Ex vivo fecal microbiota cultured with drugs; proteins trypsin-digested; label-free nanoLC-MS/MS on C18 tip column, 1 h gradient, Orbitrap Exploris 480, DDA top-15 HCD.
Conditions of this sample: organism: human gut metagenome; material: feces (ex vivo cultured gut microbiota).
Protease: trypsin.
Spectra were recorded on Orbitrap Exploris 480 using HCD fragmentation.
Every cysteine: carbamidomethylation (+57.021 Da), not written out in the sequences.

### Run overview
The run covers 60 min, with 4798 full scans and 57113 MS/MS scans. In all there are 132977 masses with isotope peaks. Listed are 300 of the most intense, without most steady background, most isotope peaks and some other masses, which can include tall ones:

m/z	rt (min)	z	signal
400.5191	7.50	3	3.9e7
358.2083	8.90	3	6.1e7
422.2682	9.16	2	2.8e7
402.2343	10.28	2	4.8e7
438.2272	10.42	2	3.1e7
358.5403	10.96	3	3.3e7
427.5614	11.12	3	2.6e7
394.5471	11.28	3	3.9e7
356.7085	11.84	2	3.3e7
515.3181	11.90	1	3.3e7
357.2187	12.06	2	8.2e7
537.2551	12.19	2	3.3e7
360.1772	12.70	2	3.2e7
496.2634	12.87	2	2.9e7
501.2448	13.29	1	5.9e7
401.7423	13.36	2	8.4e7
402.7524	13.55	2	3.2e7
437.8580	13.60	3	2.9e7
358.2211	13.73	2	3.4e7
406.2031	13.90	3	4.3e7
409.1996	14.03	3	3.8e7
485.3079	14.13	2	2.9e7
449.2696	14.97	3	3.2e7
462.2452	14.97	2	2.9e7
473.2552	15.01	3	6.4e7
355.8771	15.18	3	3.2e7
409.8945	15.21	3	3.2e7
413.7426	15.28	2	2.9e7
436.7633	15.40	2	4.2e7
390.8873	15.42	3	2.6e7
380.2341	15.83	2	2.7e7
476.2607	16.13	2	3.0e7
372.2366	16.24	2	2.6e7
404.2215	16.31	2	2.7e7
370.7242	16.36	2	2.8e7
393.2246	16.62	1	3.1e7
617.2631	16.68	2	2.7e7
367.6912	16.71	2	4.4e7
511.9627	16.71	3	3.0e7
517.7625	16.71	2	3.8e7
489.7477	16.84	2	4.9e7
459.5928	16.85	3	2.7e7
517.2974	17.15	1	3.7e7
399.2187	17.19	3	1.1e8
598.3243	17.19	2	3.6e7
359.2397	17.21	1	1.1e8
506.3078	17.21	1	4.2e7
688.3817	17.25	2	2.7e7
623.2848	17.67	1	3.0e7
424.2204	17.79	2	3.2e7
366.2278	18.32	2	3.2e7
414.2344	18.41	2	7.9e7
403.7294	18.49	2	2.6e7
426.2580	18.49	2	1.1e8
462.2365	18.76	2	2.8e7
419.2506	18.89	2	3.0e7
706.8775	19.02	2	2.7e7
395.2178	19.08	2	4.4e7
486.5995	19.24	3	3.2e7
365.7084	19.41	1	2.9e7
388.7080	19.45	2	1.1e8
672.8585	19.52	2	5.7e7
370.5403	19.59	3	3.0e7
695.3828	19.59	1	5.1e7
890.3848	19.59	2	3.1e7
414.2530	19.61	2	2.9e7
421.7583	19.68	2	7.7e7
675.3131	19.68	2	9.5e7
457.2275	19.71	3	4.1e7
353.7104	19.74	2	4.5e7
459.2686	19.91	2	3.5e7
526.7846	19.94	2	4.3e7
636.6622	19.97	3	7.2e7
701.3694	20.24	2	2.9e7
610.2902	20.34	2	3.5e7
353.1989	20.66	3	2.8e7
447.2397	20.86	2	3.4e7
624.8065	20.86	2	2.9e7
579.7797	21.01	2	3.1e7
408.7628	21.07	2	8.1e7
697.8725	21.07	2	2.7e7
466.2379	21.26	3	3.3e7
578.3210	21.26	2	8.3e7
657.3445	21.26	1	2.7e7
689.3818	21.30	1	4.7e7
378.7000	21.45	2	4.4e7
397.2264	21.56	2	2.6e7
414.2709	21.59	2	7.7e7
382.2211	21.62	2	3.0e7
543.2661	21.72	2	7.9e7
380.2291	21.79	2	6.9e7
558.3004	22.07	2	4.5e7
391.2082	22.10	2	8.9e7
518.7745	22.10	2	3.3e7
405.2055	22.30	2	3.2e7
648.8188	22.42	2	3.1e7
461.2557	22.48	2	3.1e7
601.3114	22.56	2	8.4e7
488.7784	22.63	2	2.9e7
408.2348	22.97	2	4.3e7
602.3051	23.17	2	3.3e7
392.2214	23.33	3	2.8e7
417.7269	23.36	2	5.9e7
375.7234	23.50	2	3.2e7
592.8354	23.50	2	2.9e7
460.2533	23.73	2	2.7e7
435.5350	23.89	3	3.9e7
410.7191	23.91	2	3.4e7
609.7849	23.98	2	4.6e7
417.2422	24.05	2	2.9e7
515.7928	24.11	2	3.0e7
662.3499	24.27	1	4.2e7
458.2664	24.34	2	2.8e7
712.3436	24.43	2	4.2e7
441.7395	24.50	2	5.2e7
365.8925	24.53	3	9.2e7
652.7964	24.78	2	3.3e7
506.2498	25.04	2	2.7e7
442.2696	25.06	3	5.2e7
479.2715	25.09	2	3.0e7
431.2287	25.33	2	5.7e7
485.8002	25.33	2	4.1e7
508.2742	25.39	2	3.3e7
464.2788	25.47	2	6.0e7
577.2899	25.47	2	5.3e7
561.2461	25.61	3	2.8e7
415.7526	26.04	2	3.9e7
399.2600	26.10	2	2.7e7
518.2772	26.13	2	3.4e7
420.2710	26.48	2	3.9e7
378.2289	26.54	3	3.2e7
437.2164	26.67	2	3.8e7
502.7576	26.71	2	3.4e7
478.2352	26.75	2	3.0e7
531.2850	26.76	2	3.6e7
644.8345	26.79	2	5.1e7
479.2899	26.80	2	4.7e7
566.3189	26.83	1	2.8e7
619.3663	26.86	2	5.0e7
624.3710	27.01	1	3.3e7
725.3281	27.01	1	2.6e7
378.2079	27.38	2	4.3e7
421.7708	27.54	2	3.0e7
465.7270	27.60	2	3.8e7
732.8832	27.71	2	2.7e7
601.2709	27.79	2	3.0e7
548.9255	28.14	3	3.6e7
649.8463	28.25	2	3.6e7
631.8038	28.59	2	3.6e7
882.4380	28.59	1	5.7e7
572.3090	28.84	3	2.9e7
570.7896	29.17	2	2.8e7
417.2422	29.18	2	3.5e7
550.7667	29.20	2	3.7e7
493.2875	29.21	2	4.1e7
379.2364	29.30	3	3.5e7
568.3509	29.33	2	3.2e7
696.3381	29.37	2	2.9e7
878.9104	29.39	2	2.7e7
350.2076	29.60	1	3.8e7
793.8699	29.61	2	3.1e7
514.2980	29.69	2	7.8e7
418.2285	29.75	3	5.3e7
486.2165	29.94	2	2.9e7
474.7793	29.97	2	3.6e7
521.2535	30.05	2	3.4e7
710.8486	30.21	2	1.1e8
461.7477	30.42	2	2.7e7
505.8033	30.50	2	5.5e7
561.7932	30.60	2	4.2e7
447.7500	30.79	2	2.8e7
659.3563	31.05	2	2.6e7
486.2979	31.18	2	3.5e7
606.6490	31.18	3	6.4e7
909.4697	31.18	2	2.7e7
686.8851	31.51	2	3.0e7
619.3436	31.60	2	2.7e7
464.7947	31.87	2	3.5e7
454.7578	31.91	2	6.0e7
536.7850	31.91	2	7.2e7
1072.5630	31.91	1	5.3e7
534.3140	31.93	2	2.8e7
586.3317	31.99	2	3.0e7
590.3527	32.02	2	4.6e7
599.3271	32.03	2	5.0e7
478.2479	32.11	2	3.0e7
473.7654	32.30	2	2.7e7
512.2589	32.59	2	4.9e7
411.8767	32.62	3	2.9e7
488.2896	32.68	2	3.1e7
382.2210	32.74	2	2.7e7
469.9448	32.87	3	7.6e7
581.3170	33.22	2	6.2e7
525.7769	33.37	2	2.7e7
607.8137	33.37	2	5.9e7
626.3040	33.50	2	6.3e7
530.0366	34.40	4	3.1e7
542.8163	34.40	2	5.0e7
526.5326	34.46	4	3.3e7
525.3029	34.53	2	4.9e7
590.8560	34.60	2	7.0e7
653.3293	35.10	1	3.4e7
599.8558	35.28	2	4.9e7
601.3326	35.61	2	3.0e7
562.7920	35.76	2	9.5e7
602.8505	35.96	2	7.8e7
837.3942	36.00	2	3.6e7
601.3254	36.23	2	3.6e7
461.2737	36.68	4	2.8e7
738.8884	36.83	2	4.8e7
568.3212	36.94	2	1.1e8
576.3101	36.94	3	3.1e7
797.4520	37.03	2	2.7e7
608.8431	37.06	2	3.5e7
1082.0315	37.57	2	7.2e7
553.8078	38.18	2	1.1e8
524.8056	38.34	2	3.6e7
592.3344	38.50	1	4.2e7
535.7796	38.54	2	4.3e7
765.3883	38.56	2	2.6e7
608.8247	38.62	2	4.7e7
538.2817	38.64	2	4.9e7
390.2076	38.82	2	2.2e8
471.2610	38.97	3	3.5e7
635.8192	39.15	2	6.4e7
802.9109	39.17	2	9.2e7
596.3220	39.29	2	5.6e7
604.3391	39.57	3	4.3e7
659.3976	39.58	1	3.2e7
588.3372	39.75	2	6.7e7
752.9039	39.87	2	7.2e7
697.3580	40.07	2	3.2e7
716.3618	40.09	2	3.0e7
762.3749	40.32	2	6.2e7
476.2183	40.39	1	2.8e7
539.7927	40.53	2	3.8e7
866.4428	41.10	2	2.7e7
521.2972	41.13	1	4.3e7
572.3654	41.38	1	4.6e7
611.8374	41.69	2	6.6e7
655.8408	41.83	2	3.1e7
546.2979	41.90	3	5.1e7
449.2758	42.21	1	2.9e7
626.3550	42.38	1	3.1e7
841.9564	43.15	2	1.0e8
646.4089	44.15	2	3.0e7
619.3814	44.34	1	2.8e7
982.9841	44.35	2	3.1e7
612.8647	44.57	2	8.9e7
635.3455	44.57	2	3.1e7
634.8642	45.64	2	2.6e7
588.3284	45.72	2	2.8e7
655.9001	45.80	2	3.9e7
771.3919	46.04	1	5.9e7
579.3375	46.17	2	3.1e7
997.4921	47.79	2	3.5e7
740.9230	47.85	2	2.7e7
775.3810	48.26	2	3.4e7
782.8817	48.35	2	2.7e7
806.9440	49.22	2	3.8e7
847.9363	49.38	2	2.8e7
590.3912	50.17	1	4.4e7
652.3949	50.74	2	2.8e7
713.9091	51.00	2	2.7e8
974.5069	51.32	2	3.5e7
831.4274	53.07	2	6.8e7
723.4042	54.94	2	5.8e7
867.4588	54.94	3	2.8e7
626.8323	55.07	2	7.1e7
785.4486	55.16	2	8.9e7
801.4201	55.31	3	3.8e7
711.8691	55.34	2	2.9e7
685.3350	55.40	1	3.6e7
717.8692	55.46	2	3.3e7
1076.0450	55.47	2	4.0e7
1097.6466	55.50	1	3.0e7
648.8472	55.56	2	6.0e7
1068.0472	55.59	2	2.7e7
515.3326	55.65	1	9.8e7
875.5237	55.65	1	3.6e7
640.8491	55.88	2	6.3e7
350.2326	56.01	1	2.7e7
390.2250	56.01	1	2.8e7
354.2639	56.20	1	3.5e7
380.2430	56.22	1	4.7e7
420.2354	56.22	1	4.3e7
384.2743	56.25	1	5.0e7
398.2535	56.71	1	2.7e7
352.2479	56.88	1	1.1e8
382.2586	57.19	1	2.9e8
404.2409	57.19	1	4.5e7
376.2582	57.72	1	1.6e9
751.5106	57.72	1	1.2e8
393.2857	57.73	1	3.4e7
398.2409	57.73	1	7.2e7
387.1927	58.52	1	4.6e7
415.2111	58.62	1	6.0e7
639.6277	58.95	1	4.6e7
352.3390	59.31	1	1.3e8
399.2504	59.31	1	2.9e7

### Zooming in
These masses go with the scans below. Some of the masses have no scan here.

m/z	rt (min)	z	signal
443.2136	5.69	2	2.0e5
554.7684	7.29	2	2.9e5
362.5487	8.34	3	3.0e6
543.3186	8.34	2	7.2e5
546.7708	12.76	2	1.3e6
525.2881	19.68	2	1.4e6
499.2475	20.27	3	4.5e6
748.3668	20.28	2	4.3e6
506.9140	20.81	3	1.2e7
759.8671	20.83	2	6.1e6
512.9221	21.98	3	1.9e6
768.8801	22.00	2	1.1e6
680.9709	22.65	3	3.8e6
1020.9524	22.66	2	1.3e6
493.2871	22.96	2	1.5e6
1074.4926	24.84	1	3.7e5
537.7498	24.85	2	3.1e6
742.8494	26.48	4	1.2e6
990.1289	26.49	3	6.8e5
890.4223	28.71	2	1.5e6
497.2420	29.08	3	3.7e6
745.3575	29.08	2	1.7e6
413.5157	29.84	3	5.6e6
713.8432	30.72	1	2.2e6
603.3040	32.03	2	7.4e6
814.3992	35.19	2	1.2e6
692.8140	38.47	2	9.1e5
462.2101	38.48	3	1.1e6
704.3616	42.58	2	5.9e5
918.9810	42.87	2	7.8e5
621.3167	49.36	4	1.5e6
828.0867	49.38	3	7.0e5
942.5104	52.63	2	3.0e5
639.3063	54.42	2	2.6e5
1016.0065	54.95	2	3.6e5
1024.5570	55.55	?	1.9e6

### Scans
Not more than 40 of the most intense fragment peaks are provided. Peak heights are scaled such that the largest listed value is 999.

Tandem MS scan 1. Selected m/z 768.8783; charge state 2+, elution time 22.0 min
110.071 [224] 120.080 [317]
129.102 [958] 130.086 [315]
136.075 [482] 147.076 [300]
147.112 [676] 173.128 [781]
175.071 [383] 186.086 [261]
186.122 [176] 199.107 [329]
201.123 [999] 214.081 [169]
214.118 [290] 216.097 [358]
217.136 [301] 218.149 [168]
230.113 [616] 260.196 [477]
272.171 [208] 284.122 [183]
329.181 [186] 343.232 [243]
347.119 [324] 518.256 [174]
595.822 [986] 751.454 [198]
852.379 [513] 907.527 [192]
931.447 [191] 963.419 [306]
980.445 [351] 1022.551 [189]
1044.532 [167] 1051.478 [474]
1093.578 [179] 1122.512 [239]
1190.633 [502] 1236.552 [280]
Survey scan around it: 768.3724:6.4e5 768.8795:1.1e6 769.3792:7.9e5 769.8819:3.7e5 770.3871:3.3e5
Best candidate: SSGDPADQKYVELK (confident, 99%)
Assignments:
| m/z | ion |
|---|---|
| 129.102 | y1-H2O |
| 130.086 | y1-NH3 |
| 136.075 | imm. Y |
| 147.076 | a2 |
| 147.112 | y1 |
| 175.071 | b2 |
| 214.081 | b3-H2O |
| 260.196 | y2 |
| 284.122 | int(DPA) |
| 347.119 | b4 |
| 595.822 | y10^2 |
| 907.527 | y7 |
| 1022.551 | y8 |
| 1093.578 | y9 |
| 1190.633 | y10 |

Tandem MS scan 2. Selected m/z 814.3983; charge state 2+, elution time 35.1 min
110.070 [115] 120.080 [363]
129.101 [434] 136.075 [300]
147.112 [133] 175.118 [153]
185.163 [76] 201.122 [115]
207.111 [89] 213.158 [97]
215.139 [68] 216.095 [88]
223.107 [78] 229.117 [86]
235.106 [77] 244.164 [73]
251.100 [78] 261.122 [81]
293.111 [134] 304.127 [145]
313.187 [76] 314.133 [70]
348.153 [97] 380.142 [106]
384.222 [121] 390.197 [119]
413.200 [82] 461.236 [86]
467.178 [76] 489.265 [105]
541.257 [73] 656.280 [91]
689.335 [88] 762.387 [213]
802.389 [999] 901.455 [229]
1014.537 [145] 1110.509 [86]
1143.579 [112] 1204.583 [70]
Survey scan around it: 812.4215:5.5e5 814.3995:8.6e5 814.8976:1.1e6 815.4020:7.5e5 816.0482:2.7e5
Best candidate: unassigned

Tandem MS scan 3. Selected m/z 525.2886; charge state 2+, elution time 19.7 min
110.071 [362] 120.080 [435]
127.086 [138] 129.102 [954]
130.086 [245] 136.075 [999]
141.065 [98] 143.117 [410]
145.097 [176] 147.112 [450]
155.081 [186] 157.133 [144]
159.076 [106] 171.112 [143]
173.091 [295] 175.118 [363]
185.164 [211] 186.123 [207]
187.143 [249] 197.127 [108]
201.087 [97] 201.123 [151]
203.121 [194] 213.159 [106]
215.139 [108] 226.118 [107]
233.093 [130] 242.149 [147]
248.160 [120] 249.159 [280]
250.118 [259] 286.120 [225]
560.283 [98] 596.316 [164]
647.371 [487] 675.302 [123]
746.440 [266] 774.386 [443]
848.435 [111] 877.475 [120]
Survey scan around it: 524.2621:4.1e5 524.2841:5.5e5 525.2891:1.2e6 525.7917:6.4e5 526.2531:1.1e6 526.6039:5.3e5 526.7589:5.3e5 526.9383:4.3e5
Best candidate: ATMVGGATLTK (confident, 99%)
Assignments:
| m/z | ion |
|---|---|
| 129.102 | y1-H2O |
| 130.086 | y1-NH3 |
| 145.097 | a2 |
| 147.112 | y1 |
| 155.081 | b2-H2O |
| 173.091 | b2 |
| 248.160 | y2 |
| 286.120 | b3-H2O |
| 647.371 | y7 |
| 746.440 | y8 |
| 877.475 | y9 |

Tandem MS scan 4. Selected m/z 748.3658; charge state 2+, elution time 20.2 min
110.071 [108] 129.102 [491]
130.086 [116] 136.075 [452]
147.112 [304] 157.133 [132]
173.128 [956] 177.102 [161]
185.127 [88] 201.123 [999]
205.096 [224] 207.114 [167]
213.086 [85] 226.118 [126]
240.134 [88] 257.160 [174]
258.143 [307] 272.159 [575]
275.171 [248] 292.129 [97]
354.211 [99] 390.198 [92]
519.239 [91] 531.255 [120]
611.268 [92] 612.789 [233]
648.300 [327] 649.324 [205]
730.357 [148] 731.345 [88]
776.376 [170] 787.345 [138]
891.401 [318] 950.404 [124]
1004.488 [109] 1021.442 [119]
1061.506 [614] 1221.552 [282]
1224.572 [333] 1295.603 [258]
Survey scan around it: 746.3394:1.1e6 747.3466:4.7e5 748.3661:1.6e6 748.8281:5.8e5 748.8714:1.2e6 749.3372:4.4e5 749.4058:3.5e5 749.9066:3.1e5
Best candidate: SLAYGIDKEEDQK (confident, 99%)
Assignments:
| m/z | ion |
|---|---|
| 129.102 | y1-H2O |
| 130.086 | y1-NH3 |
| 136.075 | imm. Y |
| 147.112 | y1 |
| 157.133 | int(LA-CO) |
| 173.128 | a2 |
| 185.127 | int(LA) |
| 201.123 | b2 |
| 257.160 | y2-H2O |
| 258.143 | y2-NH3 |
| 272.159 | b3 |
| 275.171 | y2 |
| 292.129 | int(AYG) |
| 390.198 | y3 |
| 519.239 | y4 |
| 531.255 | y9^2 |
| 612.789 | y10^2 |
| 648.300 | y11^2 |
| 776.376 | y6 |
| 891.401 | y7 |
| 1004.488 | y8 |
| 1061.506 | y9 |
| 1221.552 | b11 |
| 1224.572 | y10 |
| 1295.603 | y11 |

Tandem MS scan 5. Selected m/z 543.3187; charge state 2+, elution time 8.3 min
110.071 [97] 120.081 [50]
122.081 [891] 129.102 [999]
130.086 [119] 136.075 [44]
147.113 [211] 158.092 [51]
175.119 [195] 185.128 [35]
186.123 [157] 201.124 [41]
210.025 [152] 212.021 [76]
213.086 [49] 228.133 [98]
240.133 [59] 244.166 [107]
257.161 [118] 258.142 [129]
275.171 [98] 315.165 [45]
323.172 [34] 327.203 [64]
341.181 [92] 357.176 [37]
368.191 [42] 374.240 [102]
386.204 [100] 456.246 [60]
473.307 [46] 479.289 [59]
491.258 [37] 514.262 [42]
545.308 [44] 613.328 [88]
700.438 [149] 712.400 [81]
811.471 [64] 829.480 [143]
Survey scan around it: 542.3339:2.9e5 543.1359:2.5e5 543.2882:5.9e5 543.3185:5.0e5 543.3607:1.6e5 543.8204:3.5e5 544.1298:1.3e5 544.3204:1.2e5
Best candidate: AGKEGAVVVQK (confident, 99%)
Assignments:
| m/z | ion |
|---|---|
| 129.102 | y1-H2O |
| 130.086 | y1-NH3 |
| 147.113 | y1 |
| 228.133 | int(GAV) |
| 240.133 | b3-NH3 |
| 257.161 | b3 |
| 258.142 | y2-NH3 |
| 275.171 | y2 |
| 315.165 | int(GKE) |
| 327.203 | int(VVQ) |
| 357.176 | int(EGAV) |
| 368.191 | b4-H2O |
| 374.240 | y3 |
| 386.204 | b4 |
| 473.307 | y4 |
| 479.289 | y9^2 |
| 514.262 | b6 |
| 613.328 | b7 |
| 700.438 | y7 |
| 712.400 | b8 |
| 811.471 | b9 |
| 829.480 | y8 |

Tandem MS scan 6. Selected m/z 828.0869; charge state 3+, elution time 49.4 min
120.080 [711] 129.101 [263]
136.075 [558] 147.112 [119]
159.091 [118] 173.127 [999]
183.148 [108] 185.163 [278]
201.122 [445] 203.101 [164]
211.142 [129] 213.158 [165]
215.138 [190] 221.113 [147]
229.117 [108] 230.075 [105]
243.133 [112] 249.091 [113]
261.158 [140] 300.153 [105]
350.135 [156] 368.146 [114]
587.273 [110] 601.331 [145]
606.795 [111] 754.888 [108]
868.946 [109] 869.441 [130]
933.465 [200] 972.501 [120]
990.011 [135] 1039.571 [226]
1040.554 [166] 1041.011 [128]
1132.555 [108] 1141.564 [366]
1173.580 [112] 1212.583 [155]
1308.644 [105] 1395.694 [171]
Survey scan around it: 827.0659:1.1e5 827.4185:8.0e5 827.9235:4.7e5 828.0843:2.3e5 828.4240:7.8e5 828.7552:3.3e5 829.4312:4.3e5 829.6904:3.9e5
Best candidate: SLSDTLEEVLSSSGEKSKEELSK (fairly confident, 90%)
Assignments:
| m/z | ion |
|---|---|
| 129.101 | y1-H2O |
| 147.112 | y1 |
| 173.127 | a2 |
| 201.122 | b2 |
| 754.888 | y14^2 |
| 868.946 | y16^2 |
| 869.441 | y16^2 13C |
| 933.465 | y17^2 |
| 990.011 | y18^2 |
| 1132.555 | y21-H2O^2 |
| 1141.564 | y21^2 |
| 1308.644 | y12 |
| 1395.694 | y13 |

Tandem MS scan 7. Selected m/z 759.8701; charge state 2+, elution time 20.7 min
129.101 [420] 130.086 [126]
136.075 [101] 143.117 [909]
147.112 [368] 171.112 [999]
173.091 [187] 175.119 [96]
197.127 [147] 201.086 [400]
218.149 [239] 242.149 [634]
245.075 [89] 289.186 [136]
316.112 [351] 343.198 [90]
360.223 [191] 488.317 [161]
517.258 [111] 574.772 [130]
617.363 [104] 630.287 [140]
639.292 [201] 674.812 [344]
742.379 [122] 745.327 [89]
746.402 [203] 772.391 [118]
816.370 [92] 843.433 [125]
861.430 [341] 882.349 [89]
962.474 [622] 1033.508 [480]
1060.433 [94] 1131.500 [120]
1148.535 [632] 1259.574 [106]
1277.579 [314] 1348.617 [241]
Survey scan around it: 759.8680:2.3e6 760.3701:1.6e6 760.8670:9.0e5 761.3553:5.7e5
Best candidate: GLAEDATDEEKAAAK (confident, 99%)
Assignments:
| m/z | ion |
|---|---|
| 129.101 | y1-H2O |
| 130.086 | y1-NH3 |
| 143.117 | a2 |
| 147.112 | y1 |
| 171.112 | b2 |
| 173.091 | int(AT) |
| 201.086 | int(AE) |
| 218.149 | y2 |
| 242.149 | b3 |
| 245.075 | int(ED) |
| 289.186 | y3 |
| 316.112 | int(AED) |
| 343.198 | y4-NH3 |
| 360.223 | y4 |
| 488.317 | y5 |
| 517.258 | y10^2 |
| 574.772 | y11^2 |
| 617.363 | y6 |
| 630.287 | y12-H2O^2 |
| 639.292 | y12^2 |
| 674.812 | y13^2 |
| 746.402 | y7 |
| 861.430 | y8 |
| 962.474 | y9 |
| 1033.508 | y10 |
| 1148.535 | y11 |
| 1259.574 | y12-H2O |
| 1277.579 | y12 |
| 1348.617 | y13 |

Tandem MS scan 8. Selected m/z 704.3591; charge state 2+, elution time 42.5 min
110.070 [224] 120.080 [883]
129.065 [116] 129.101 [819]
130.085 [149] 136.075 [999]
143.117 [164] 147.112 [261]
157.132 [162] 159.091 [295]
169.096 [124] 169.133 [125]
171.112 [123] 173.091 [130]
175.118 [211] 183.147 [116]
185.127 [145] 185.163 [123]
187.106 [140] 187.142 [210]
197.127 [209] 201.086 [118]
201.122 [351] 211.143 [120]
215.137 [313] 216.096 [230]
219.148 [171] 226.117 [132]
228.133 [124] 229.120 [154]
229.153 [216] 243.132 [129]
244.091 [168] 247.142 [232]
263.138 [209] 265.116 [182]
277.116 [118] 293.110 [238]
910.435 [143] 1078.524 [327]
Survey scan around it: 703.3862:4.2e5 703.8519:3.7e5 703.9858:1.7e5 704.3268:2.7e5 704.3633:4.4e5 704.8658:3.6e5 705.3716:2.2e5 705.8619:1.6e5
Best candidate: ITNPAEFWSVSR at M+1 (tentative, 50%)
Assignments:
| m/z | ion |
|---|---|
| 120.080 | imm. F |
| 159.091 | imm. W |
| 175.118 | y1 |
| 187.142 | a2 |
| 197.127 | b2-H2O |
| 215.137 | b2 |
| 910.435 | y7 |
| 1078.524 | y9 |

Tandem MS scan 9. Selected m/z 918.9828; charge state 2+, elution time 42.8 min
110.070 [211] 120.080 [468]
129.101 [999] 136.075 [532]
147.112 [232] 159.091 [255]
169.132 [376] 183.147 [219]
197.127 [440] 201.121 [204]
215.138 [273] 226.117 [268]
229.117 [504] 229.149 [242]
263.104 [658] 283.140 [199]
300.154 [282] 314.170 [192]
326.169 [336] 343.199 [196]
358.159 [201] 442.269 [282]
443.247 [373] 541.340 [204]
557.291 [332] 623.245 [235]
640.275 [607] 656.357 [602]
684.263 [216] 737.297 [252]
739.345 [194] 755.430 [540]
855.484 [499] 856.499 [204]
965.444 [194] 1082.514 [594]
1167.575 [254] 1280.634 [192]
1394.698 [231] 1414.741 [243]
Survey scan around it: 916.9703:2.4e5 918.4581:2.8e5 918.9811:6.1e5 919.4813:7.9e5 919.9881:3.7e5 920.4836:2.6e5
Best candidate: VDKVDVVPQGWGNPVEV (fairly confident, 90%)
Assignments:
| m/z | ion |
|---|---|
| 159.091 | imm. W |
| 229.117 | y2-H2O |
| 283.140 | int(PQG) |
| 314.170 | int(VDV) |
| 326.169 | b3-NH3 |
| 343.199 | b3 |
| 442.269 | b4 |
| 443.247 | y4 |
| 557.291 | b5 |
| 656.357 | b6 |
| 755.430 | b7 |
| 1082.514 | y10 |
| 1394.698 | b13 |

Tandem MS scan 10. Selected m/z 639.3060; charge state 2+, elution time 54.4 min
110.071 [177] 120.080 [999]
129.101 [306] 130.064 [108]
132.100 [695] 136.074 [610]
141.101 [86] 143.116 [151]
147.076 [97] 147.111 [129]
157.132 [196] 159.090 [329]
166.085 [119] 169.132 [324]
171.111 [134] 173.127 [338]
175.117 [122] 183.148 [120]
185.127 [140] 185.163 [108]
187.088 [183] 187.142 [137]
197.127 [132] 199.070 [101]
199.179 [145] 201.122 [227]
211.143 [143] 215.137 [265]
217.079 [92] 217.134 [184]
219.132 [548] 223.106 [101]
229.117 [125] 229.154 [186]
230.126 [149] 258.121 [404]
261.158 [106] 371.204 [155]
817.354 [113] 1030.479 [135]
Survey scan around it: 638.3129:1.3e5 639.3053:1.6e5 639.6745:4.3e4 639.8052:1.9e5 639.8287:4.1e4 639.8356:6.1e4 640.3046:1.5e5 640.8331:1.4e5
Best candidate: unidentified

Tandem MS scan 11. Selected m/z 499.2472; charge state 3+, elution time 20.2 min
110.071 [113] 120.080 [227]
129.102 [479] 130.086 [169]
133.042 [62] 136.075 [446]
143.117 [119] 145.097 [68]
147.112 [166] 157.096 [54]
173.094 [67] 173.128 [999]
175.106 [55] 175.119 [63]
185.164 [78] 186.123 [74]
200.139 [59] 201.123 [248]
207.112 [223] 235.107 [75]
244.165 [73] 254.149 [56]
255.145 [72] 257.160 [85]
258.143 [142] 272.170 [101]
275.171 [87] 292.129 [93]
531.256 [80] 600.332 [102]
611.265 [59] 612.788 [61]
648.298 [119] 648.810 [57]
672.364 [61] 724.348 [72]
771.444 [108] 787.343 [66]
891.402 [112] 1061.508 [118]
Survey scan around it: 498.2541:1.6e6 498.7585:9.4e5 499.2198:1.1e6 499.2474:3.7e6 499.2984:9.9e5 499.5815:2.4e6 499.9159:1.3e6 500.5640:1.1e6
The same neutral mass as scan 4, in a different charge state and at about the same time. Recurring here: scan 4's b2, y1, y2, y7, y9, y9^2 and y10^2.
Best candidate: SLAYGIDKEEDQK (confident, 99%)
Assignments:
| m/z | ion |
|---|---|
| 129.102 | y1-H2O |
| 130.086 | y1-NH3 |
| 136.075 | imm. Y |
| 147.112 | y1 |
| 173.128 | a2 |
| 201.123 | b2 |
| 207.112 | int(AY-CO) |
| 235.107 | int(AY) |
| 244.165 | a3 |
| 254.149 | b3-H2O |
| 257.160 | y2-H2O |
| 258.143 | y2-NH3 |
| 275.171 | y2 |
| 292.129 | int(AYG) |
| 531.256 | y9^2 |
| 612.788 | y10^2 |
| 891.402 | y7 |
| 1061.508 | y9 |

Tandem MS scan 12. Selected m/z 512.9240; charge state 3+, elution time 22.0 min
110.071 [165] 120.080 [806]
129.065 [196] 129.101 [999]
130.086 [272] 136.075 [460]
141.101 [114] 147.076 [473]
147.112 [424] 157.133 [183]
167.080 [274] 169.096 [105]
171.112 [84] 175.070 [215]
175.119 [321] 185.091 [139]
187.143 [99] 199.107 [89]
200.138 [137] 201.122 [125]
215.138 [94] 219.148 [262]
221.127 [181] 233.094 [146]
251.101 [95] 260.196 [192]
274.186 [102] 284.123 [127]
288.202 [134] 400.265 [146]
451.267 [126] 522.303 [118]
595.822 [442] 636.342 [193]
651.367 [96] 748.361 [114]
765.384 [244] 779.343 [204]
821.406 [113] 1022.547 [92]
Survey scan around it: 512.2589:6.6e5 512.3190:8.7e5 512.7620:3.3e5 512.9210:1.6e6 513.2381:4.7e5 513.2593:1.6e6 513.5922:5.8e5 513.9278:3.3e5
Same neutral mass as scan 1, in a different charge state and at about the same time. Shared peaks include scan 1's b2, y1, y2, y8 and y10^2.
Best candidate: SSGDPADQKYVELK (fairly confident, 90%)
Assignments:
| m/z | ion |
|---|---|
| 129.101 | y1-H2O |
| 130.086 | y1-NH3 |
| 136.075 | imm. Y |
| 147.076 | a2 |
| 147.112 | y1 |
| 175.070 | b2 |
| 260.196 | y2 |
| 284.123 | int(DPA) |
| 595.822 | y10^2 |
| 651.367 | y5 |
| 1022.547 | y8 |

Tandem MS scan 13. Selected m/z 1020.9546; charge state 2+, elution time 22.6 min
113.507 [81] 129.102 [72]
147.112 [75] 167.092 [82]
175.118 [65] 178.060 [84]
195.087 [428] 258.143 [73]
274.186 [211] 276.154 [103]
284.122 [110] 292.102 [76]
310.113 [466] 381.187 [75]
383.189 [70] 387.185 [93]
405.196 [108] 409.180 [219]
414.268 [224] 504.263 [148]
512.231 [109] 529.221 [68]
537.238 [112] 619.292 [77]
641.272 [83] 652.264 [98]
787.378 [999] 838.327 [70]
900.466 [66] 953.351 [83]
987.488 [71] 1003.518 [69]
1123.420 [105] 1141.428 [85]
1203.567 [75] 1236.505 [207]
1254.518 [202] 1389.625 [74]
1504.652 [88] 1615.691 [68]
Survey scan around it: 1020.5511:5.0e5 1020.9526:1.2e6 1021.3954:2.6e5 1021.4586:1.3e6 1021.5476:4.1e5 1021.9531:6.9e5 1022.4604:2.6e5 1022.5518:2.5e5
Best candidate: GHDVQDADDTSIPADVEEK (confident, 99%)
Assignments:
| m/z | ion |
|---|---|
| 129.102 | y1-H2O |
| 147.112 | y1 |
| 167.092 | a2 |
| 195.087 | b2 |
| 258.143 | y2-H2O |
| 276.154 | y2 |
| 284.122 | int(PAD) |
| 292.102 | b3-H2O |
| 310.113 | b3 |
| 381.187 | a4 |
| 383.189 | int(PADV) |
| 387.185 | y3-H2O |
| 405.196 | y3 |
| 409.180 | b4 |
| 504.263 | y4 |
| 512.231 | int(PADVE) |
| 537.238 | b5 |
| 619.292 | y5 |
| 641.272 | int(PADVEE) |
| 652.264 | b6 |
| 787.378 | y7 |
| 838.327 | b8 |
| 900.466 | y8 |
| 953.351 | b9 |
| 987.488 | y9 |
| 1123.420 | b11-H2O |
| 1141.428 | b11 |
| 1203.567 | y11 |
| 1236.505 | b12-H2O |
| 1254.518 | b12 |
| 1389.625 | y13 |
| 1504.652 | y14 |
| 1615.691 | y15-NH3 |

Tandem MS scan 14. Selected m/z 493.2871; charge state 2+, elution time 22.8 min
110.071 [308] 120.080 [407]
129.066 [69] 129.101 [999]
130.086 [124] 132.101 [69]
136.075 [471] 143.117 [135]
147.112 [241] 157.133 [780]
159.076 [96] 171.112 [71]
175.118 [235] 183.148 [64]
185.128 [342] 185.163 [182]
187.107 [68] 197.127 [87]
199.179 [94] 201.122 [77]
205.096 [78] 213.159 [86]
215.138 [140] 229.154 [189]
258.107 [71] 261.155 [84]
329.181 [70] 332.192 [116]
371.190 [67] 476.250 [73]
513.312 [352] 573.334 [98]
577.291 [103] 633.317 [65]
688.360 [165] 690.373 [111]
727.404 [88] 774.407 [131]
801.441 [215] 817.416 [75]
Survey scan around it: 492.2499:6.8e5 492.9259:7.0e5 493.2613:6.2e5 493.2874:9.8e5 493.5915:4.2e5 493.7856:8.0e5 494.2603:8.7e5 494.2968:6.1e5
Best candidate: AILDAAVANK (confident, 99%)
Assignments:
| m/z | ion |
|---|---|
| 129.101 | y1-H2O |
| 130.086 | y1-NH3 |
| 147.112 | y1 |
| 157.133 | a2 |
| 185.128 | b2 |
| 258.107 | int(DAA) |
| 261.155 | y2 |
| 332.192 | y3 |
| 371.190 | int(LDAA) |
| 573.334 | y6 |
| 688.360 | y7 |
| 801.441 | y8 |

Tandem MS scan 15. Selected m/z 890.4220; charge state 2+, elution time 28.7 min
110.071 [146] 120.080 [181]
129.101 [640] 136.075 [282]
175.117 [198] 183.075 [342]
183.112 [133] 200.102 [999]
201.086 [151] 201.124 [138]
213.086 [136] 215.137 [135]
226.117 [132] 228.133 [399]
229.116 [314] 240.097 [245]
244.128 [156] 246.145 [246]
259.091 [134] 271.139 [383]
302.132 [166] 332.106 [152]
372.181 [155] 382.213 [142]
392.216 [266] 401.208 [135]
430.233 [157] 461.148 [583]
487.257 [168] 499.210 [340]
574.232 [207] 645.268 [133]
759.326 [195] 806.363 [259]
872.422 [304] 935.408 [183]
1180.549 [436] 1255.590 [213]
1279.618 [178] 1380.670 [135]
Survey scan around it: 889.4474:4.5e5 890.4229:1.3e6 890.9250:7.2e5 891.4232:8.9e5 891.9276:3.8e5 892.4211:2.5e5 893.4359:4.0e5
Best candidate: AQAETVGDNYDKIEQV (fairly confident, 90%)
Assignments:
| m/z | ion |
|---|---|
| 136.075 | imm. Y |
| 183.075 | b2-NH3 |
| 200.102 | b2 |
| 228.133 | y2-H2O |
| 229.116 | y2-NH3 |
| 246.145 | y2 |
| 271.139 | b3 |
| 302.132 | int(AET) |
| 1180.549 | y10 |
| 1279.618 | y11 |
| 1380.670 | y12 |

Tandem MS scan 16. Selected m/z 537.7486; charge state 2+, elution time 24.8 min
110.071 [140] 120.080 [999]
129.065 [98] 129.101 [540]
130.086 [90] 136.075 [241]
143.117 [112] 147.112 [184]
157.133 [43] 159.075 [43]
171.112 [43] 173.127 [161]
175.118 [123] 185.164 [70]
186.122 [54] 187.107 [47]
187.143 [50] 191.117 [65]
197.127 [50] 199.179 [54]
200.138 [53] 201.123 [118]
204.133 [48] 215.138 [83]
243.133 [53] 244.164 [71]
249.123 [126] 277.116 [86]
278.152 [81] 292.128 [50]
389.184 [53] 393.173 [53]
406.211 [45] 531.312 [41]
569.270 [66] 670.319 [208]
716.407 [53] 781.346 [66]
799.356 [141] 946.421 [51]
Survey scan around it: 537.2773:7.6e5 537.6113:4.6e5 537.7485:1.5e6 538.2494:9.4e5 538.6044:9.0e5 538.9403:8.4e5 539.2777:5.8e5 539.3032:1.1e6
Best candidate: GAFETYQMK (confident, 99%)
Assignments:
| m/z | ion |
|---|---|
| 120.080 | imm. F |
| 129.065 | b2 |
| 129.101 | y1-H2O |
| 130.086 | y1-NH3 |
| 136.075 | imm. Y |
| 147.112 | y1 |
| 249.123 | int(FE-CO) |
| 277.116 | int(FE) |
| 278.152 | y2 |
| 292.128 | int(YQ) |
| 389.184 | y3-NH3 |
| 393.173 | int(TYQ) |
| 406.211 | y3 |
| 569.270 | y4 |
| 670.319 | y5 |
| 781.346 | y6-H2O |
| 799.356 | y6 |
| 946.421 | y7 |

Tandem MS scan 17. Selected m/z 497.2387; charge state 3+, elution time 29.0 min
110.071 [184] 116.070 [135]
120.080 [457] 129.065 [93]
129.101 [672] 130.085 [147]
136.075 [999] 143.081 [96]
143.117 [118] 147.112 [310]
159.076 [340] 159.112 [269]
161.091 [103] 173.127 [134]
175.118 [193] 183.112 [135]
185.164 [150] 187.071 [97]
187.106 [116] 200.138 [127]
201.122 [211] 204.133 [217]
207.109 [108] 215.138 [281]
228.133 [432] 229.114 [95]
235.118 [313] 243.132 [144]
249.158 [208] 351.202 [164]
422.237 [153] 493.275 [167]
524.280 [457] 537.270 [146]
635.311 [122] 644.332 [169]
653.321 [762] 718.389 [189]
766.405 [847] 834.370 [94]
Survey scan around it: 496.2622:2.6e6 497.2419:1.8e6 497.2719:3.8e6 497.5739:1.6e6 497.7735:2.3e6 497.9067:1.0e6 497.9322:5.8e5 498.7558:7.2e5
Best candidate: DAPHLDGQYAAFGK (confident, 98%)
Assignments:
| m/z | ion |
|---|---|
| 110.071 | imm. H |
| 120.080 | imm. F |
| 129.101 | y1-H2O |
| 130.085 | y1-NH3 |
| 136.075 | imm. Y |
| 147.112 | y1 |
| 159.076 | a2 |
| 187.071 | b2 |
| 187.106 | y2-NH3 |
| 204.133 | y2 |
| 351.202 | y3 |
| 422.237 | y4 |
| 493.275 | y5 |
| 834.370 | b8 |

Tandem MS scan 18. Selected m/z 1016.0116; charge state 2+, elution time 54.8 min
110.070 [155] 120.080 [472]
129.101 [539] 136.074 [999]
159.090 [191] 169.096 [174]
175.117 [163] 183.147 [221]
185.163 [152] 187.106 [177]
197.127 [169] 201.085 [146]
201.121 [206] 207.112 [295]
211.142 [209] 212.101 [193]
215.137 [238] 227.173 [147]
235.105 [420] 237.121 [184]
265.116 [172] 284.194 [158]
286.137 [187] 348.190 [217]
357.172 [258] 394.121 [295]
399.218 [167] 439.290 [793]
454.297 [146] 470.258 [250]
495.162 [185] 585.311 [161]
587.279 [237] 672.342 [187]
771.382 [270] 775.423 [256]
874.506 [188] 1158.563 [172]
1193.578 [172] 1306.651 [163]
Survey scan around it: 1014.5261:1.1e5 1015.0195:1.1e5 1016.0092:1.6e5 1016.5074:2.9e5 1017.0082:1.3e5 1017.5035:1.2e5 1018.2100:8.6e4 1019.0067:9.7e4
Best candidate: SFIADKIVM(ox)DGLTYDDVL (tentative, 60%)
Assignments:
| m/z | ion |
|---|---|
| 120.080 | imm. F |
| 136.074 | imm. Y |
| 207.112 | a2 |
| 235.105 | b2 |
| 286.137 | int(DGL) |
| 348.190 | b3 |
| 394.121 | int(YDD) |
| 775.423 | b7 |
| 874.506 | b8 |
| 1193.578 | b11 |
| 1306.651 | b12 |

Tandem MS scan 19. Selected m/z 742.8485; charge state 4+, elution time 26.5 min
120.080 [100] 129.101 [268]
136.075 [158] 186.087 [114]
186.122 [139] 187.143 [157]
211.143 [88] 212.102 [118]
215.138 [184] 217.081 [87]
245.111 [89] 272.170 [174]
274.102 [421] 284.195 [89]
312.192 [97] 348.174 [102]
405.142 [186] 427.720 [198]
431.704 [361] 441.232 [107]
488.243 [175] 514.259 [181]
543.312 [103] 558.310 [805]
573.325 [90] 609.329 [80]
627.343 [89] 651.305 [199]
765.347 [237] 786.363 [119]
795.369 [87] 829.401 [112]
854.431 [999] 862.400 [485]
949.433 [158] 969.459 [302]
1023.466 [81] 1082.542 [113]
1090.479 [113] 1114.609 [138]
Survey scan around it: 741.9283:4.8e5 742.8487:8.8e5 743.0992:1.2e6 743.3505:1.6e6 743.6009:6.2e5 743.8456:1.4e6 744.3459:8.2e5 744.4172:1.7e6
Best candidate: ITNAGVMESHPHDVTITSESPNYSRPE (fairly confident, 90%)
Assignments:
| m/z | ion |
|---|---|
| 136.075 | imm. Y |
| 187.143 | a2 |
| 215.138 | b2 |
| 245.111 | y2 |
| 431.704 | y7^2 |
| 488.243 | y4 |
| 651.305 | y5 |
| 765.347 | y6 |
| 786.363 | b15-H2O^2 |
| 795.369 | b15^2 |
| 862.400 | y7 |
| 949.433 | y8 |

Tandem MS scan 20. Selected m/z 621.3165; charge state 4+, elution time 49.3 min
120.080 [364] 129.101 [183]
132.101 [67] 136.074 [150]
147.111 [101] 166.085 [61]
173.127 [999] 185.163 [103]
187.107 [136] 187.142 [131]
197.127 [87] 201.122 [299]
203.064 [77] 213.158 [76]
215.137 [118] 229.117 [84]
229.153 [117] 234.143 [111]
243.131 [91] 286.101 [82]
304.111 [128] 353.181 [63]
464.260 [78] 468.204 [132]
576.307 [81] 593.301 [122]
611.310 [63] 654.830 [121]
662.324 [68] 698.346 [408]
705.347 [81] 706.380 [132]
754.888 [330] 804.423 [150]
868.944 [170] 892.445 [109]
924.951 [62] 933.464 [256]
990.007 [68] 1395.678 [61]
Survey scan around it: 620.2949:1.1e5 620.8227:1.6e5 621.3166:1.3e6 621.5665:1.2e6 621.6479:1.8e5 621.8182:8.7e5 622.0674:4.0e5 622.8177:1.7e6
Same neutral mass as scan 6, in a different charge state and at about the same time. Shared peaks include that scan's b2, y1, y13, y14^2, y16^2, y17^2 and y18^2.
Best candidate: SLSDTLEEVLSSSGEKSKEELSK (confident, 99%)
Assignments:
| m/z | ion |
|---|---|
| 129.101 | y1-H2O |
| 147.111 | y1 |
| 173.127 | a2 |
| 185.163 | int(VL-CO) |
| 187.142 | int(TL-CO) |
| 197.127 | int(TL-H2O) |
| 201.122 | b2 |
| 203.064 | int(SD) |
| 213.158 | int(VL) |
| 215.137 | int(TL) |
| 229.117 | int(EV) |
| 234.143 | y2 |
| 243.131 | int(LE) |
| 286.101 | int(SDT-H2O) |
| 304.111 | int(SDT) |
| 611.310 | y11^2 |
| 654.830 | y12^2 |
| 698.346 | y13^2 |
| 754.888 | y14^2 |
| 804.423 | y15^2 |
| 868.944 | y16^2 |
| 924.951 | y17-NH3^2 |
| 933.464 | y17^2 |
| 990.007 | y18^2 |
| 1395.678 | y13 |

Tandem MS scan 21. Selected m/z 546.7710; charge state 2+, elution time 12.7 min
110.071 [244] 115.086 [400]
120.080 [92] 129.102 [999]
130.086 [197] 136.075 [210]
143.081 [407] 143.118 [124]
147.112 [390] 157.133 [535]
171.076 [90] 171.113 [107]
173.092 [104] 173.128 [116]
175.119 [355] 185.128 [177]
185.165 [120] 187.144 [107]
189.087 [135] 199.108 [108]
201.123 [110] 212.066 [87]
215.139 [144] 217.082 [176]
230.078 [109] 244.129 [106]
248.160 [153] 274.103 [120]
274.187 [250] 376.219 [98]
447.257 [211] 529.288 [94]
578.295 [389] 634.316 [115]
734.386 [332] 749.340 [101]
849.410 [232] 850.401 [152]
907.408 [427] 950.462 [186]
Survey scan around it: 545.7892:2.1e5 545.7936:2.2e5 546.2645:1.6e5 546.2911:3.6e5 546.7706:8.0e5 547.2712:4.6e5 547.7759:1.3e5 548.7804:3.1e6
Best candidate: AATDGVMAQTK (confident, 99%)
Assignments:
| m/z | ion |
|---|---|
| 115.086 | a2 |
| 129.102 | y1-H2O |
| 130.086 | y1-NH3 |
| 143.081 | b2 |
| 147.112 | y1 |
| 244.129 | b3 |
| 248.160 | y2 |
| 274.103 | int(TDG) |
| 376.219 | y3 |
| 447.257 | y4 |
| 578.295 | y5 |
| 734.386 | y7 |
| 849.410 | y8 |
| 950.462 | y9 |

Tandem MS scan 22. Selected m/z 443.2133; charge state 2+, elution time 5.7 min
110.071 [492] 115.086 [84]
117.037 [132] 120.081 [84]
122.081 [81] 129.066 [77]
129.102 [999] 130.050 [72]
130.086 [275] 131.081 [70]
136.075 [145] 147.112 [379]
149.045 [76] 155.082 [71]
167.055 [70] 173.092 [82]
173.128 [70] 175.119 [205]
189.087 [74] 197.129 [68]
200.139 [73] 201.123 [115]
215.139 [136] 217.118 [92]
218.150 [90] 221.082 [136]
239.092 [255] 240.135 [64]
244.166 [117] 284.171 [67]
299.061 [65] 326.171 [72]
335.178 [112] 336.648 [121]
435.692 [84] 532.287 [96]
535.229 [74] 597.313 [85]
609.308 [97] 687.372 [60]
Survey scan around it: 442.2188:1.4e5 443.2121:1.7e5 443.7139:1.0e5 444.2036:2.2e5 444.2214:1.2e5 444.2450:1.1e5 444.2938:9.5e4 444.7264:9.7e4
Best candidate: DTHFTHK (confident, 98%)
Assignments:
| m/z | ion |
|---|---|
| 110.071 | imm. H |
| 120.081 | imm. F |
| 129.102 | y1-H2O |
| 130.086 | y1-NH3 |
| 147.112 | y1 |
| 189.087 | a2 |
| 284.171 | y2 |
| 326.171 | y5-H2O^2 |
| 335.178 | y5^2 |
| 532.287 | y4 |

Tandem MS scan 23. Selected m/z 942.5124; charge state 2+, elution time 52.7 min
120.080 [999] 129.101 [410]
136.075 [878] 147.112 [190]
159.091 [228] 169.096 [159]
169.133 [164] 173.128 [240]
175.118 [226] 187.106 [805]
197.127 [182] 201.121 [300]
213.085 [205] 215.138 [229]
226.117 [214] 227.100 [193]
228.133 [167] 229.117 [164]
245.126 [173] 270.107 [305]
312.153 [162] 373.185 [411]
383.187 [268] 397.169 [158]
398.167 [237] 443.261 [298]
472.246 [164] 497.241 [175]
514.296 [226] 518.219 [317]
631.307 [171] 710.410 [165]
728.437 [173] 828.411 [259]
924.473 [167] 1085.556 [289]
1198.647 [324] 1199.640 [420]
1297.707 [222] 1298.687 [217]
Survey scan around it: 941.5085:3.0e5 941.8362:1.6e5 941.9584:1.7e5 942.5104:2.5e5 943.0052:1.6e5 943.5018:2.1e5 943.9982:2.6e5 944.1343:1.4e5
Best candidate: VDPFQVLDQNGVGQLVR (fairly confident, 90%)
Assignments:
| m/z | ion |
|---|---|
| 120.080 | imm. F |
| 175.118 | y1 |
| 187.106 | a2 |
| 312.153 | b3 |
| 373.185 | int(PFQ) |
| 728.437 | y7 |
| 1085.556 | y10 |
| 1198.647 | y11 |
| 1199.640 | y11 13C |
| 1297.707 | y12 |

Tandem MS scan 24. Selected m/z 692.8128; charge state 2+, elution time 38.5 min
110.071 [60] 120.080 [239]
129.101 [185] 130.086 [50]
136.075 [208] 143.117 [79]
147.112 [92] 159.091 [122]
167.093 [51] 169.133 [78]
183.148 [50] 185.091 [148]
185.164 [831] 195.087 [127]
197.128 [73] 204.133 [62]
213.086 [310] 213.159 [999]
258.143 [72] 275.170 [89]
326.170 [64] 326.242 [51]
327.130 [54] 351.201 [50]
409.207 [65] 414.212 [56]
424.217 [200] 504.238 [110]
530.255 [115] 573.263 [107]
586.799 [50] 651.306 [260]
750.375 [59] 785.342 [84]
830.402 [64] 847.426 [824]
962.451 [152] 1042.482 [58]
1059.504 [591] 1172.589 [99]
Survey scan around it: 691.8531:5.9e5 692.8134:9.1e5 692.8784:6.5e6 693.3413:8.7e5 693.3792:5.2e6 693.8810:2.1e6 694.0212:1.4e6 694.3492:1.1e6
Best candidate: GHDYFDEGLFGK (tentative, 60%)
Assignments:
| m/z | ion |
|---|---|
| 110.071 | imm. H |
| 120.080 | imm. F |
| 129.101 | y1-H2O |
| 130.086 | y1-NH3 |
| 136.075 | imm. Y |
| 147.112 | y1 |
| 167.093 | a2 |
| 195.087 | b2 |
| 204.133 | y2 |
| 351.201 | y3 |

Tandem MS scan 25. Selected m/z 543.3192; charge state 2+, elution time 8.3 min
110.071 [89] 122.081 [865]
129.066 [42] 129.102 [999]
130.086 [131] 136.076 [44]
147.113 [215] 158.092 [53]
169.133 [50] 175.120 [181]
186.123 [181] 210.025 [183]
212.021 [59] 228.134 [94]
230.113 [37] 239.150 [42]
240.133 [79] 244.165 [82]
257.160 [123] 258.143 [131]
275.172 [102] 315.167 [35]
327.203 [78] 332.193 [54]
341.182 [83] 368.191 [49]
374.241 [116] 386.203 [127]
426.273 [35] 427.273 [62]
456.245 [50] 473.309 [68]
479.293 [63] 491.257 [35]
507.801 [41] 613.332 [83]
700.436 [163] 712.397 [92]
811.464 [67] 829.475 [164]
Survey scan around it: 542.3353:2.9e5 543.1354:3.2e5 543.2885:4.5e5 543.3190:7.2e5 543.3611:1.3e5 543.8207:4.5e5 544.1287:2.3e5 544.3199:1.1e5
Same precursor as scan 5 and at about the same time. Recurring here: that scan's b9, y1, y2, y3, y4, y7, y8 and y9^2.
Best candidate: AGKEGAVVVQK (confident, 99%)
Assignments:
| m/z | ion |
|---|---|
| 129.066 | b2 |
| 129.102 | y1-H2O |
| 130.086 | y1-NH3 |
| 147.113 | y1 |
| 228.134 | int(GAV) |
| 239.150 | b3-H2O |
| 240.133 | b3-NH3 |
| 257.160 | b3 |
| 258.143 | y2-NH3 |
| 275.172 | y2 |
| 315.167 | int(GKE) |
| 327.203 | int(VVQ) |
| 368.191 | b4-H2O |
| 374.241 | y3 |
| 386.203 | b4 |
| 426.273 | int(VVVQ) |
| 473.309 | y4 |
| 479.293 | y9^2 |
| 507.801 | y10^2 |
| 613.332 | b7 |
| 700.436 | y7 |
| 712.397 | b8 |
| 811.464 | b9 |
| 829.475 | y8 |

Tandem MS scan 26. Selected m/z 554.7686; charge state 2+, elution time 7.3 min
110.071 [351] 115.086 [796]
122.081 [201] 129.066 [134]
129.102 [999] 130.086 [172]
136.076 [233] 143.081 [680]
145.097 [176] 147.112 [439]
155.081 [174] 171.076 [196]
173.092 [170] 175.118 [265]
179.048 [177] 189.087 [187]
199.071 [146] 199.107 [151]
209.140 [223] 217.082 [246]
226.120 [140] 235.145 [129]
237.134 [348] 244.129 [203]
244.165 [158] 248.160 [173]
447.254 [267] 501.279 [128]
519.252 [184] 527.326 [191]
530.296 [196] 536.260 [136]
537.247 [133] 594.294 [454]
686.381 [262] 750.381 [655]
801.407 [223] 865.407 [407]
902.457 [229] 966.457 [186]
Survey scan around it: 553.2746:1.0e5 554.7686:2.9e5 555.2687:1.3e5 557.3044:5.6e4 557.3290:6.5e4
Relative to scan 21, this peptide measures about 16.00 Da heavier. Shared peaks include scan 21's b2, b3, y1, y2 and y4. Moved by the same mass: that scan's y5 to 594.294, y7 to 750.381, y8 to 865.407, y9 to 966.457.
Best candidate: AATDGVM(ox)AQTK (confident, 99%)
Assignments:
| m/z | ion |
|---|---|
| 115.086 | a2 |
| 129.102 | y1-H2O |
| 130.086 | y1-NH3 |
| 143.081 | b2 |
| 145.097 | int(AT-CO) |
| 147.112 | y1 |
| 155.081 | int(AT-H2O) |
| 173.092 | int(AT) |
| 189.087 | int(TD-CO) |
| 199.071 | int(TD-H2O) |
| 217.082 | int(TD) |
| 226.120 | b3-H2O |
| 244.129 | b3 |
| 248.160 | y2 |
| 447.254 | y4 |
| 519.252 | y10^2 |
| 530.296 | y5-CH4SO |
| 594.294 | y5 |
| 686.381 | y7-CH4SO |
| 750.381 | y7 |
| 801.407 | y8-CH4SO |
| 865.407 | y8 |
| 902.457 | y9-CH4SO |
| 966.457 | y9 |

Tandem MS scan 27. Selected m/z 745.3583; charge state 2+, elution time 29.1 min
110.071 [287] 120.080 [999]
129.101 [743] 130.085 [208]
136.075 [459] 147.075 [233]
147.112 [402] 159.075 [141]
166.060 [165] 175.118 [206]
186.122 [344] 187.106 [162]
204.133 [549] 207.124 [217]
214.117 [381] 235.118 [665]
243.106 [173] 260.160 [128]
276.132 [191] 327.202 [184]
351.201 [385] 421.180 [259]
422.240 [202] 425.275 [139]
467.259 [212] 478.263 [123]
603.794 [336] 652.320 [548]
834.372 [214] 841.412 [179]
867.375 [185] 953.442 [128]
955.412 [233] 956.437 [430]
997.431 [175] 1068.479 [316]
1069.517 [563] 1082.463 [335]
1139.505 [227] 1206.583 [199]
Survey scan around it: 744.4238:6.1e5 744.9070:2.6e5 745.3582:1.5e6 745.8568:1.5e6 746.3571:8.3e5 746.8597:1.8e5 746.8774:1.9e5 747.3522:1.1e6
Same neutral mass as scan 17, at another charge and at about the same time. Recurring here: that scan's b8, y1, y2, y3 and y4.
Best candidate: DAPHLDGQYAAFGK (confident, 99%)
Assignments:
| m/z | ion |
|---|---|
| 110.071 | imm. H |
| 120.080 | imm. F |
| 129.101 | y1-H2O |
| 130.085 | y1-NH3 |
| 136.075 | imm. Y |
| 147.112 | y1 |
| 159.075 | a2 |
| 186.122 | y2-H2O |
| 187.106 | y2-NH3 |
| 204.133 | y2 |
| 207.124 | int(PH-CO) |
| 235.118 | int(PH) |
| 276.132 | int(AFG) |
| 351.201 | y3 |
| 421.180 | b4 |
| 422.240 | y4 |
| 603.794 | y11^2 |
| 652.320 | y12^2 |
| 834.372 | b8 |
| 841.412 | y8 |
| 956.437 | y9 |
| 997.431 | b9 |
| 1069.517 | y10 |
| 1139.505 | b11 |
| 1206.583 | y11 |

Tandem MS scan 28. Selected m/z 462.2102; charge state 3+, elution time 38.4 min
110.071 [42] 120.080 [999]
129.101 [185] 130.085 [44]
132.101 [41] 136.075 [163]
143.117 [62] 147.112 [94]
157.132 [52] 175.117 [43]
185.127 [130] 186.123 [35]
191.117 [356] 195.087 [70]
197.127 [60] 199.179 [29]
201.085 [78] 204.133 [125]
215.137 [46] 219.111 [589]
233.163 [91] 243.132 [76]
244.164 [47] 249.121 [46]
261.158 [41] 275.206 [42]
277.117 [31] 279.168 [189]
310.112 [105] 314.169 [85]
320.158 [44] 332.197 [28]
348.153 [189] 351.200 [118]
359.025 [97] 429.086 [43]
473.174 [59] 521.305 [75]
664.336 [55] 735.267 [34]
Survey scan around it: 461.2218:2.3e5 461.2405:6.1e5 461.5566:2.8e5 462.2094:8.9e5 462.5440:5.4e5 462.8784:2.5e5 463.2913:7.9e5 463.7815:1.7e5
Best candidate: GHDYFDEGLFGK (confident, 99%)
Assignments:
| m/z | ion |
|---|---|
| 110.071 | imm. H |
| 120.080 | imm. F |
| 129.101 | y1-H2O |
| 130.085 | y1-NH3 |
| 136.075 | imm. Y |
| 147.112 | y1 |
| 186.123 | y2-H2O |
| 195.087 | b2 |
| 204.133 | y2 |
| 261.158 | y5^2 |
| 310.112 | b3 |
| 351.200 | y3 |
| 473.174 | b4 |
| 521.305 | y5 |
| 735.267 | b6 |

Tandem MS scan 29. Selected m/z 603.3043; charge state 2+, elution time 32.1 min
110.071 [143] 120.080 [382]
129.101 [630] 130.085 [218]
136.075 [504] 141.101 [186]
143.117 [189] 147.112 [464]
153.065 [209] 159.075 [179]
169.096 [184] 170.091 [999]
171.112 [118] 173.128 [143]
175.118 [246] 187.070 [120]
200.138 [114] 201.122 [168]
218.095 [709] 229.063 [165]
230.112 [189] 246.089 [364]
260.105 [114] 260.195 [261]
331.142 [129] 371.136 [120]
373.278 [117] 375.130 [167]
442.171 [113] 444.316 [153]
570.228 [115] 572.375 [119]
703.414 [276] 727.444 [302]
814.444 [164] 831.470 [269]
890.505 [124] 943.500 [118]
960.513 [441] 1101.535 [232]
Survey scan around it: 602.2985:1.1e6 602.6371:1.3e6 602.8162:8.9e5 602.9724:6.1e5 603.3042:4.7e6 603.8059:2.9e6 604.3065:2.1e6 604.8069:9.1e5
Best candidate: NMEQMQAIIK (confident, 99%)
Assignments:
| m/z | ion |
|---|---|
| 129.101 | y1-H2O |
| 130.085 | y1-NH3 |
| 147.112 | y1 |
| 218.095 | a2 |
| 229.063 | b2-NH3 |
| 246.089 | b2 |
| 260.105 | int(QM) |
| 260.195 | y2 |
| 331.142 | int(MQA) |
| 373.278 | y3 |
| 375.130 | b3 |
| 444.316 | y4 |
| 572.375 | y5 |
| 703.414 | y6 |
| 814.444 | y7-NH3 |
| 831.470 | y7 |
| 960.513 | y8 |

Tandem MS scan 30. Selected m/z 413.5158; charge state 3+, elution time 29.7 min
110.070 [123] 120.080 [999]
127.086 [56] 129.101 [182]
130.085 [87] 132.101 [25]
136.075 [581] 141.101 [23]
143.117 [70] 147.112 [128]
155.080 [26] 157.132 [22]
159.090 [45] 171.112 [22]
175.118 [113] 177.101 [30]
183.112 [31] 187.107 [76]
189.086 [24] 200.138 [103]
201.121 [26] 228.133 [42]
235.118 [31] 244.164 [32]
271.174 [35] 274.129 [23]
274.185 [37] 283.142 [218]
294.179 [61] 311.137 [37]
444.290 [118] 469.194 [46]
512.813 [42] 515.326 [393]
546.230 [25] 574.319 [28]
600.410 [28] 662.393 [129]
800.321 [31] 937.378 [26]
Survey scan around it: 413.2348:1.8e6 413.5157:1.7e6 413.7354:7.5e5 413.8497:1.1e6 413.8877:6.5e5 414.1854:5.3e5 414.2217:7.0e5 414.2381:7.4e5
Best candidate: FGPHQ(deam)DMMFK (leaning, 80%)
Assignments:
| m/z | ion |
|---|---|
| 110.070 | imm. H |
| 120.080 | imm. F |
| 129.101 | y1-H2O |
| 130.085 | y1-NH3 |
| 147.112 | y1 |
| 177.101 | a2 |
| 294.179 | y2 |
| 469.194 | y7^2 |
| 546.230 | y9^2 |
| 800.321 | y6 |
| 937.378 | y7 |

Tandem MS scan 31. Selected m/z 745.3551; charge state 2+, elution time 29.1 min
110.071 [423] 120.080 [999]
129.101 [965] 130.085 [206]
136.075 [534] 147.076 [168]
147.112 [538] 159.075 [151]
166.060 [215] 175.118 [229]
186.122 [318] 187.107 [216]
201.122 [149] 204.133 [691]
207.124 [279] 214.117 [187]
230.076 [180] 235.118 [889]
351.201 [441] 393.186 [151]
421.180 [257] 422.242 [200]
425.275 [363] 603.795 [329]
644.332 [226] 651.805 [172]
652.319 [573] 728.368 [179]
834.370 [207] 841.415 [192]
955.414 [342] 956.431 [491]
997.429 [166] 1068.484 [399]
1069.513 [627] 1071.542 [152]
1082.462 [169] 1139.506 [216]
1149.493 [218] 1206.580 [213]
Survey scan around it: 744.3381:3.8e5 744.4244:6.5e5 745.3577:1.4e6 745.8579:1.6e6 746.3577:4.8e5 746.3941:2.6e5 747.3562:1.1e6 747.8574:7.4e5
The same neutral mass as scan 17, at another charge and at about the same time. Recurring here: scan 17's b8, y1, y2, y3 and y4.
Best candidate: DAPHLDGQYAAFGK (confident, 99%)
Assignments:
| m/z | ion |
|---|---|
| 110.071 | imm. H |
| 120.080 | imm. F |
| 129.101 | y1-H2O |
| 130.085 | y1-NH3 |
| 136.075 | imm. Y |
| 147.112 | y1 |
| 159.075 | a2 |
| 186.122 | y2-H2O |
| 187.107 | y2-NH3 |
| 204.133 | y2 |
| 207.124 | int(PH-CO) |
| 235.118 | int(PH) |
| 351.201 | y3 |
| 393.186 | a4 |
| 421.180 | b4 |
| 422.242 | y4 |
| 603.795 | y11^2 |
| 652.319 | y12^2 |
| 834.370 | b8 |
| 841.415 | y8 |
| 956.431 | y9 |
| 997.429 | b9 |
| 1069.513 | y10 |
| 1139.506 | b11 |
| 1206.580 | y11 |

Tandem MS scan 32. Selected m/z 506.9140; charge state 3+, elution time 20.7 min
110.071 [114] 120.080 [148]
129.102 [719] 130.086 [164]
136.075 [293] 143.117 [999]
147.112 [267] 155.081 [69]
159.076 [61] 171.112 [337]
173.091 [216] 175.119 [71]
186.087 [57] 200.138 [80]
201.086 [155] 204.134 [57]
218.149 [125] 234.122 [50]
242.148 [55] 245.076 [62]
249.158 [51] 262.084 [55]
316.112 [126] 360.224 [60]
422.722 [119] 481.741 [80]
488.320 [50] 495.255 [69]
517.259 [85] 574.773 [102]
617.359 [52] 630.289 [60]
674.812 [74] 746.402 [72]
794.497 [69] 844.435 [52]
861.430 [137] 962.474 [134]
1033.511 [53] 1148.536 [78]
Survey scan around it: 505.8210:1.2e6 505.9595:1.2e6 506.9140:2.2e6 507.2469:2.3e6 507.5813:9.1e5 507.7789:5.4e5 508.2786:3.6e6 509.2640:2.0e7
Same neutral mass as scan 7, in a different charge state and at about the same time. Recurring here: that scan's y7, y8, y9, y10, y10^2, y11, y11^2 and y13^2.
Best candidate: GLAEDATDEEKAAAK (confident, 99%)
Assignments:
| m/z | ion |
|---|---|
| 129.102 | y1-H2O |
| 130.086 | y1-NH3 |
| 143.117 | a2 |
| 147.112 | y1 |
| 155.081 | int(AT-H2O) |
| 171.112 | b2 |
| 173.091 | int(AT) |
| 200.138 | y2-H2O |
| 201.086 | int(AE) |
| 218.149 | y2 |
| 242.148 | b3 |
| 245.076 | int(ED) |
| 316.112 | int(AED) |
| 360.224 | y4 |
| 481.741 | y9^2 |
| 488.320 | y5 |
| 517.259 | y10^2 |
| 574.773 | y11^2 |
| 617.359 | y6 |
| 630.289 | y12-H2O^2 |
| 674.812 | y13^2 |
| 746.402 | y7 |
| 861.430 | y8 |
| 962.474 | y9 |
| 1033.511 | y10 |
| 1148.536 | y11 |

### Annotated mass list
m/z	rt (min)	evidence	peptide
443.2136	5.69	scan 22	DTHFTHK
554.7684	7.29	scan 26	AATDGVM(ox)AQTK
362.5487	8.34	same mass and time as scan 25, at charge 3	AGKEGAVVVQK
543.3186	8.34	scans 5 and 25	AGKEGAVVVQK
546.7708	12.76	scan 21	AATDGVMAQTK
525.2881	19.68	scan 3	ATMVGGATLTK
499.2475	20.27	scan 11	SLAYGIDKEEDQK
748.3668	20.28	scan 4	SLAYGIDKEEDQK
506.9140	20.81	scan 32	GLAEDATDEEKAAAK
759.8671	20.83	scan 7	GLAEDATDEEKAAAK
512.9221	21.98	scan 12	SSGDPADQKYVELK
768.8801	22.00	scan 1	SSGDPADQKYVELK
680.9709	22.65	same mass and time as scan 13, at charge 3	GHDVQDADDTSIPADVEEK
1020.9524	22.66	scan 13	GHDVQDADDTSIPADVEEK
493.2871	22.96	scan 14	AILDAAVANK
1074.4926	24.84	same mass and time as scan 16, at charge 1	GAFETYQMK
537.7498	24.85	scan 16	GAFETYQMK
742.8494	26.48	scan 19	ITNAGVMESHPHDVTITSESPNYSRPE
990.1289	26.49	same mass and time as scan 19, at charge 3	ITNAGVMESHPHDVTITSESPNYSRPE
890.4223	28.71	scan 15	AQAETVGDNYDKIEQV
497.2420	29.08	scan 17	DAPHLDGQYAAFGK
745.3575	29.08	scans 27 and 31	DAPHLDGQYAAFGK
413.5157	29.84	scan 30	FGPHQ(deam)DMMFK (uncertain)
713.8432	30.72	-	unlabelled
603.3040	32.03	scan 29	NMEQMQAIIK
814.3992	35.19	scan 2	unlabelled
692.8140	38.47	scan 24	GHDYFDEGLFGK (uncertain)
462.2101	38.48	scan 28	GHDYFDEGLFGK
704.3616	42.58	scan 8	ITNPAEFWSVSR at M+1 (uncertain)
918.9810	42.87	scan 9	VDKVDVVPQGWGNPVEV
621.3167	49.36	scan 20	SLSDTLEEVLSSSGEKSKEELSK
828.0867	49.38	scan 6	SLSDTLEEVLSSSGEKSKEELSK
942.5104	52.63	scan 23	VDPFQVLDQNGVGQLVR
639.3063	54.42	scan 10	unlabelled
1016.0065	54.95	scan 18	SFIADKIVM(ox)DGLTYDDVL (uncertain)
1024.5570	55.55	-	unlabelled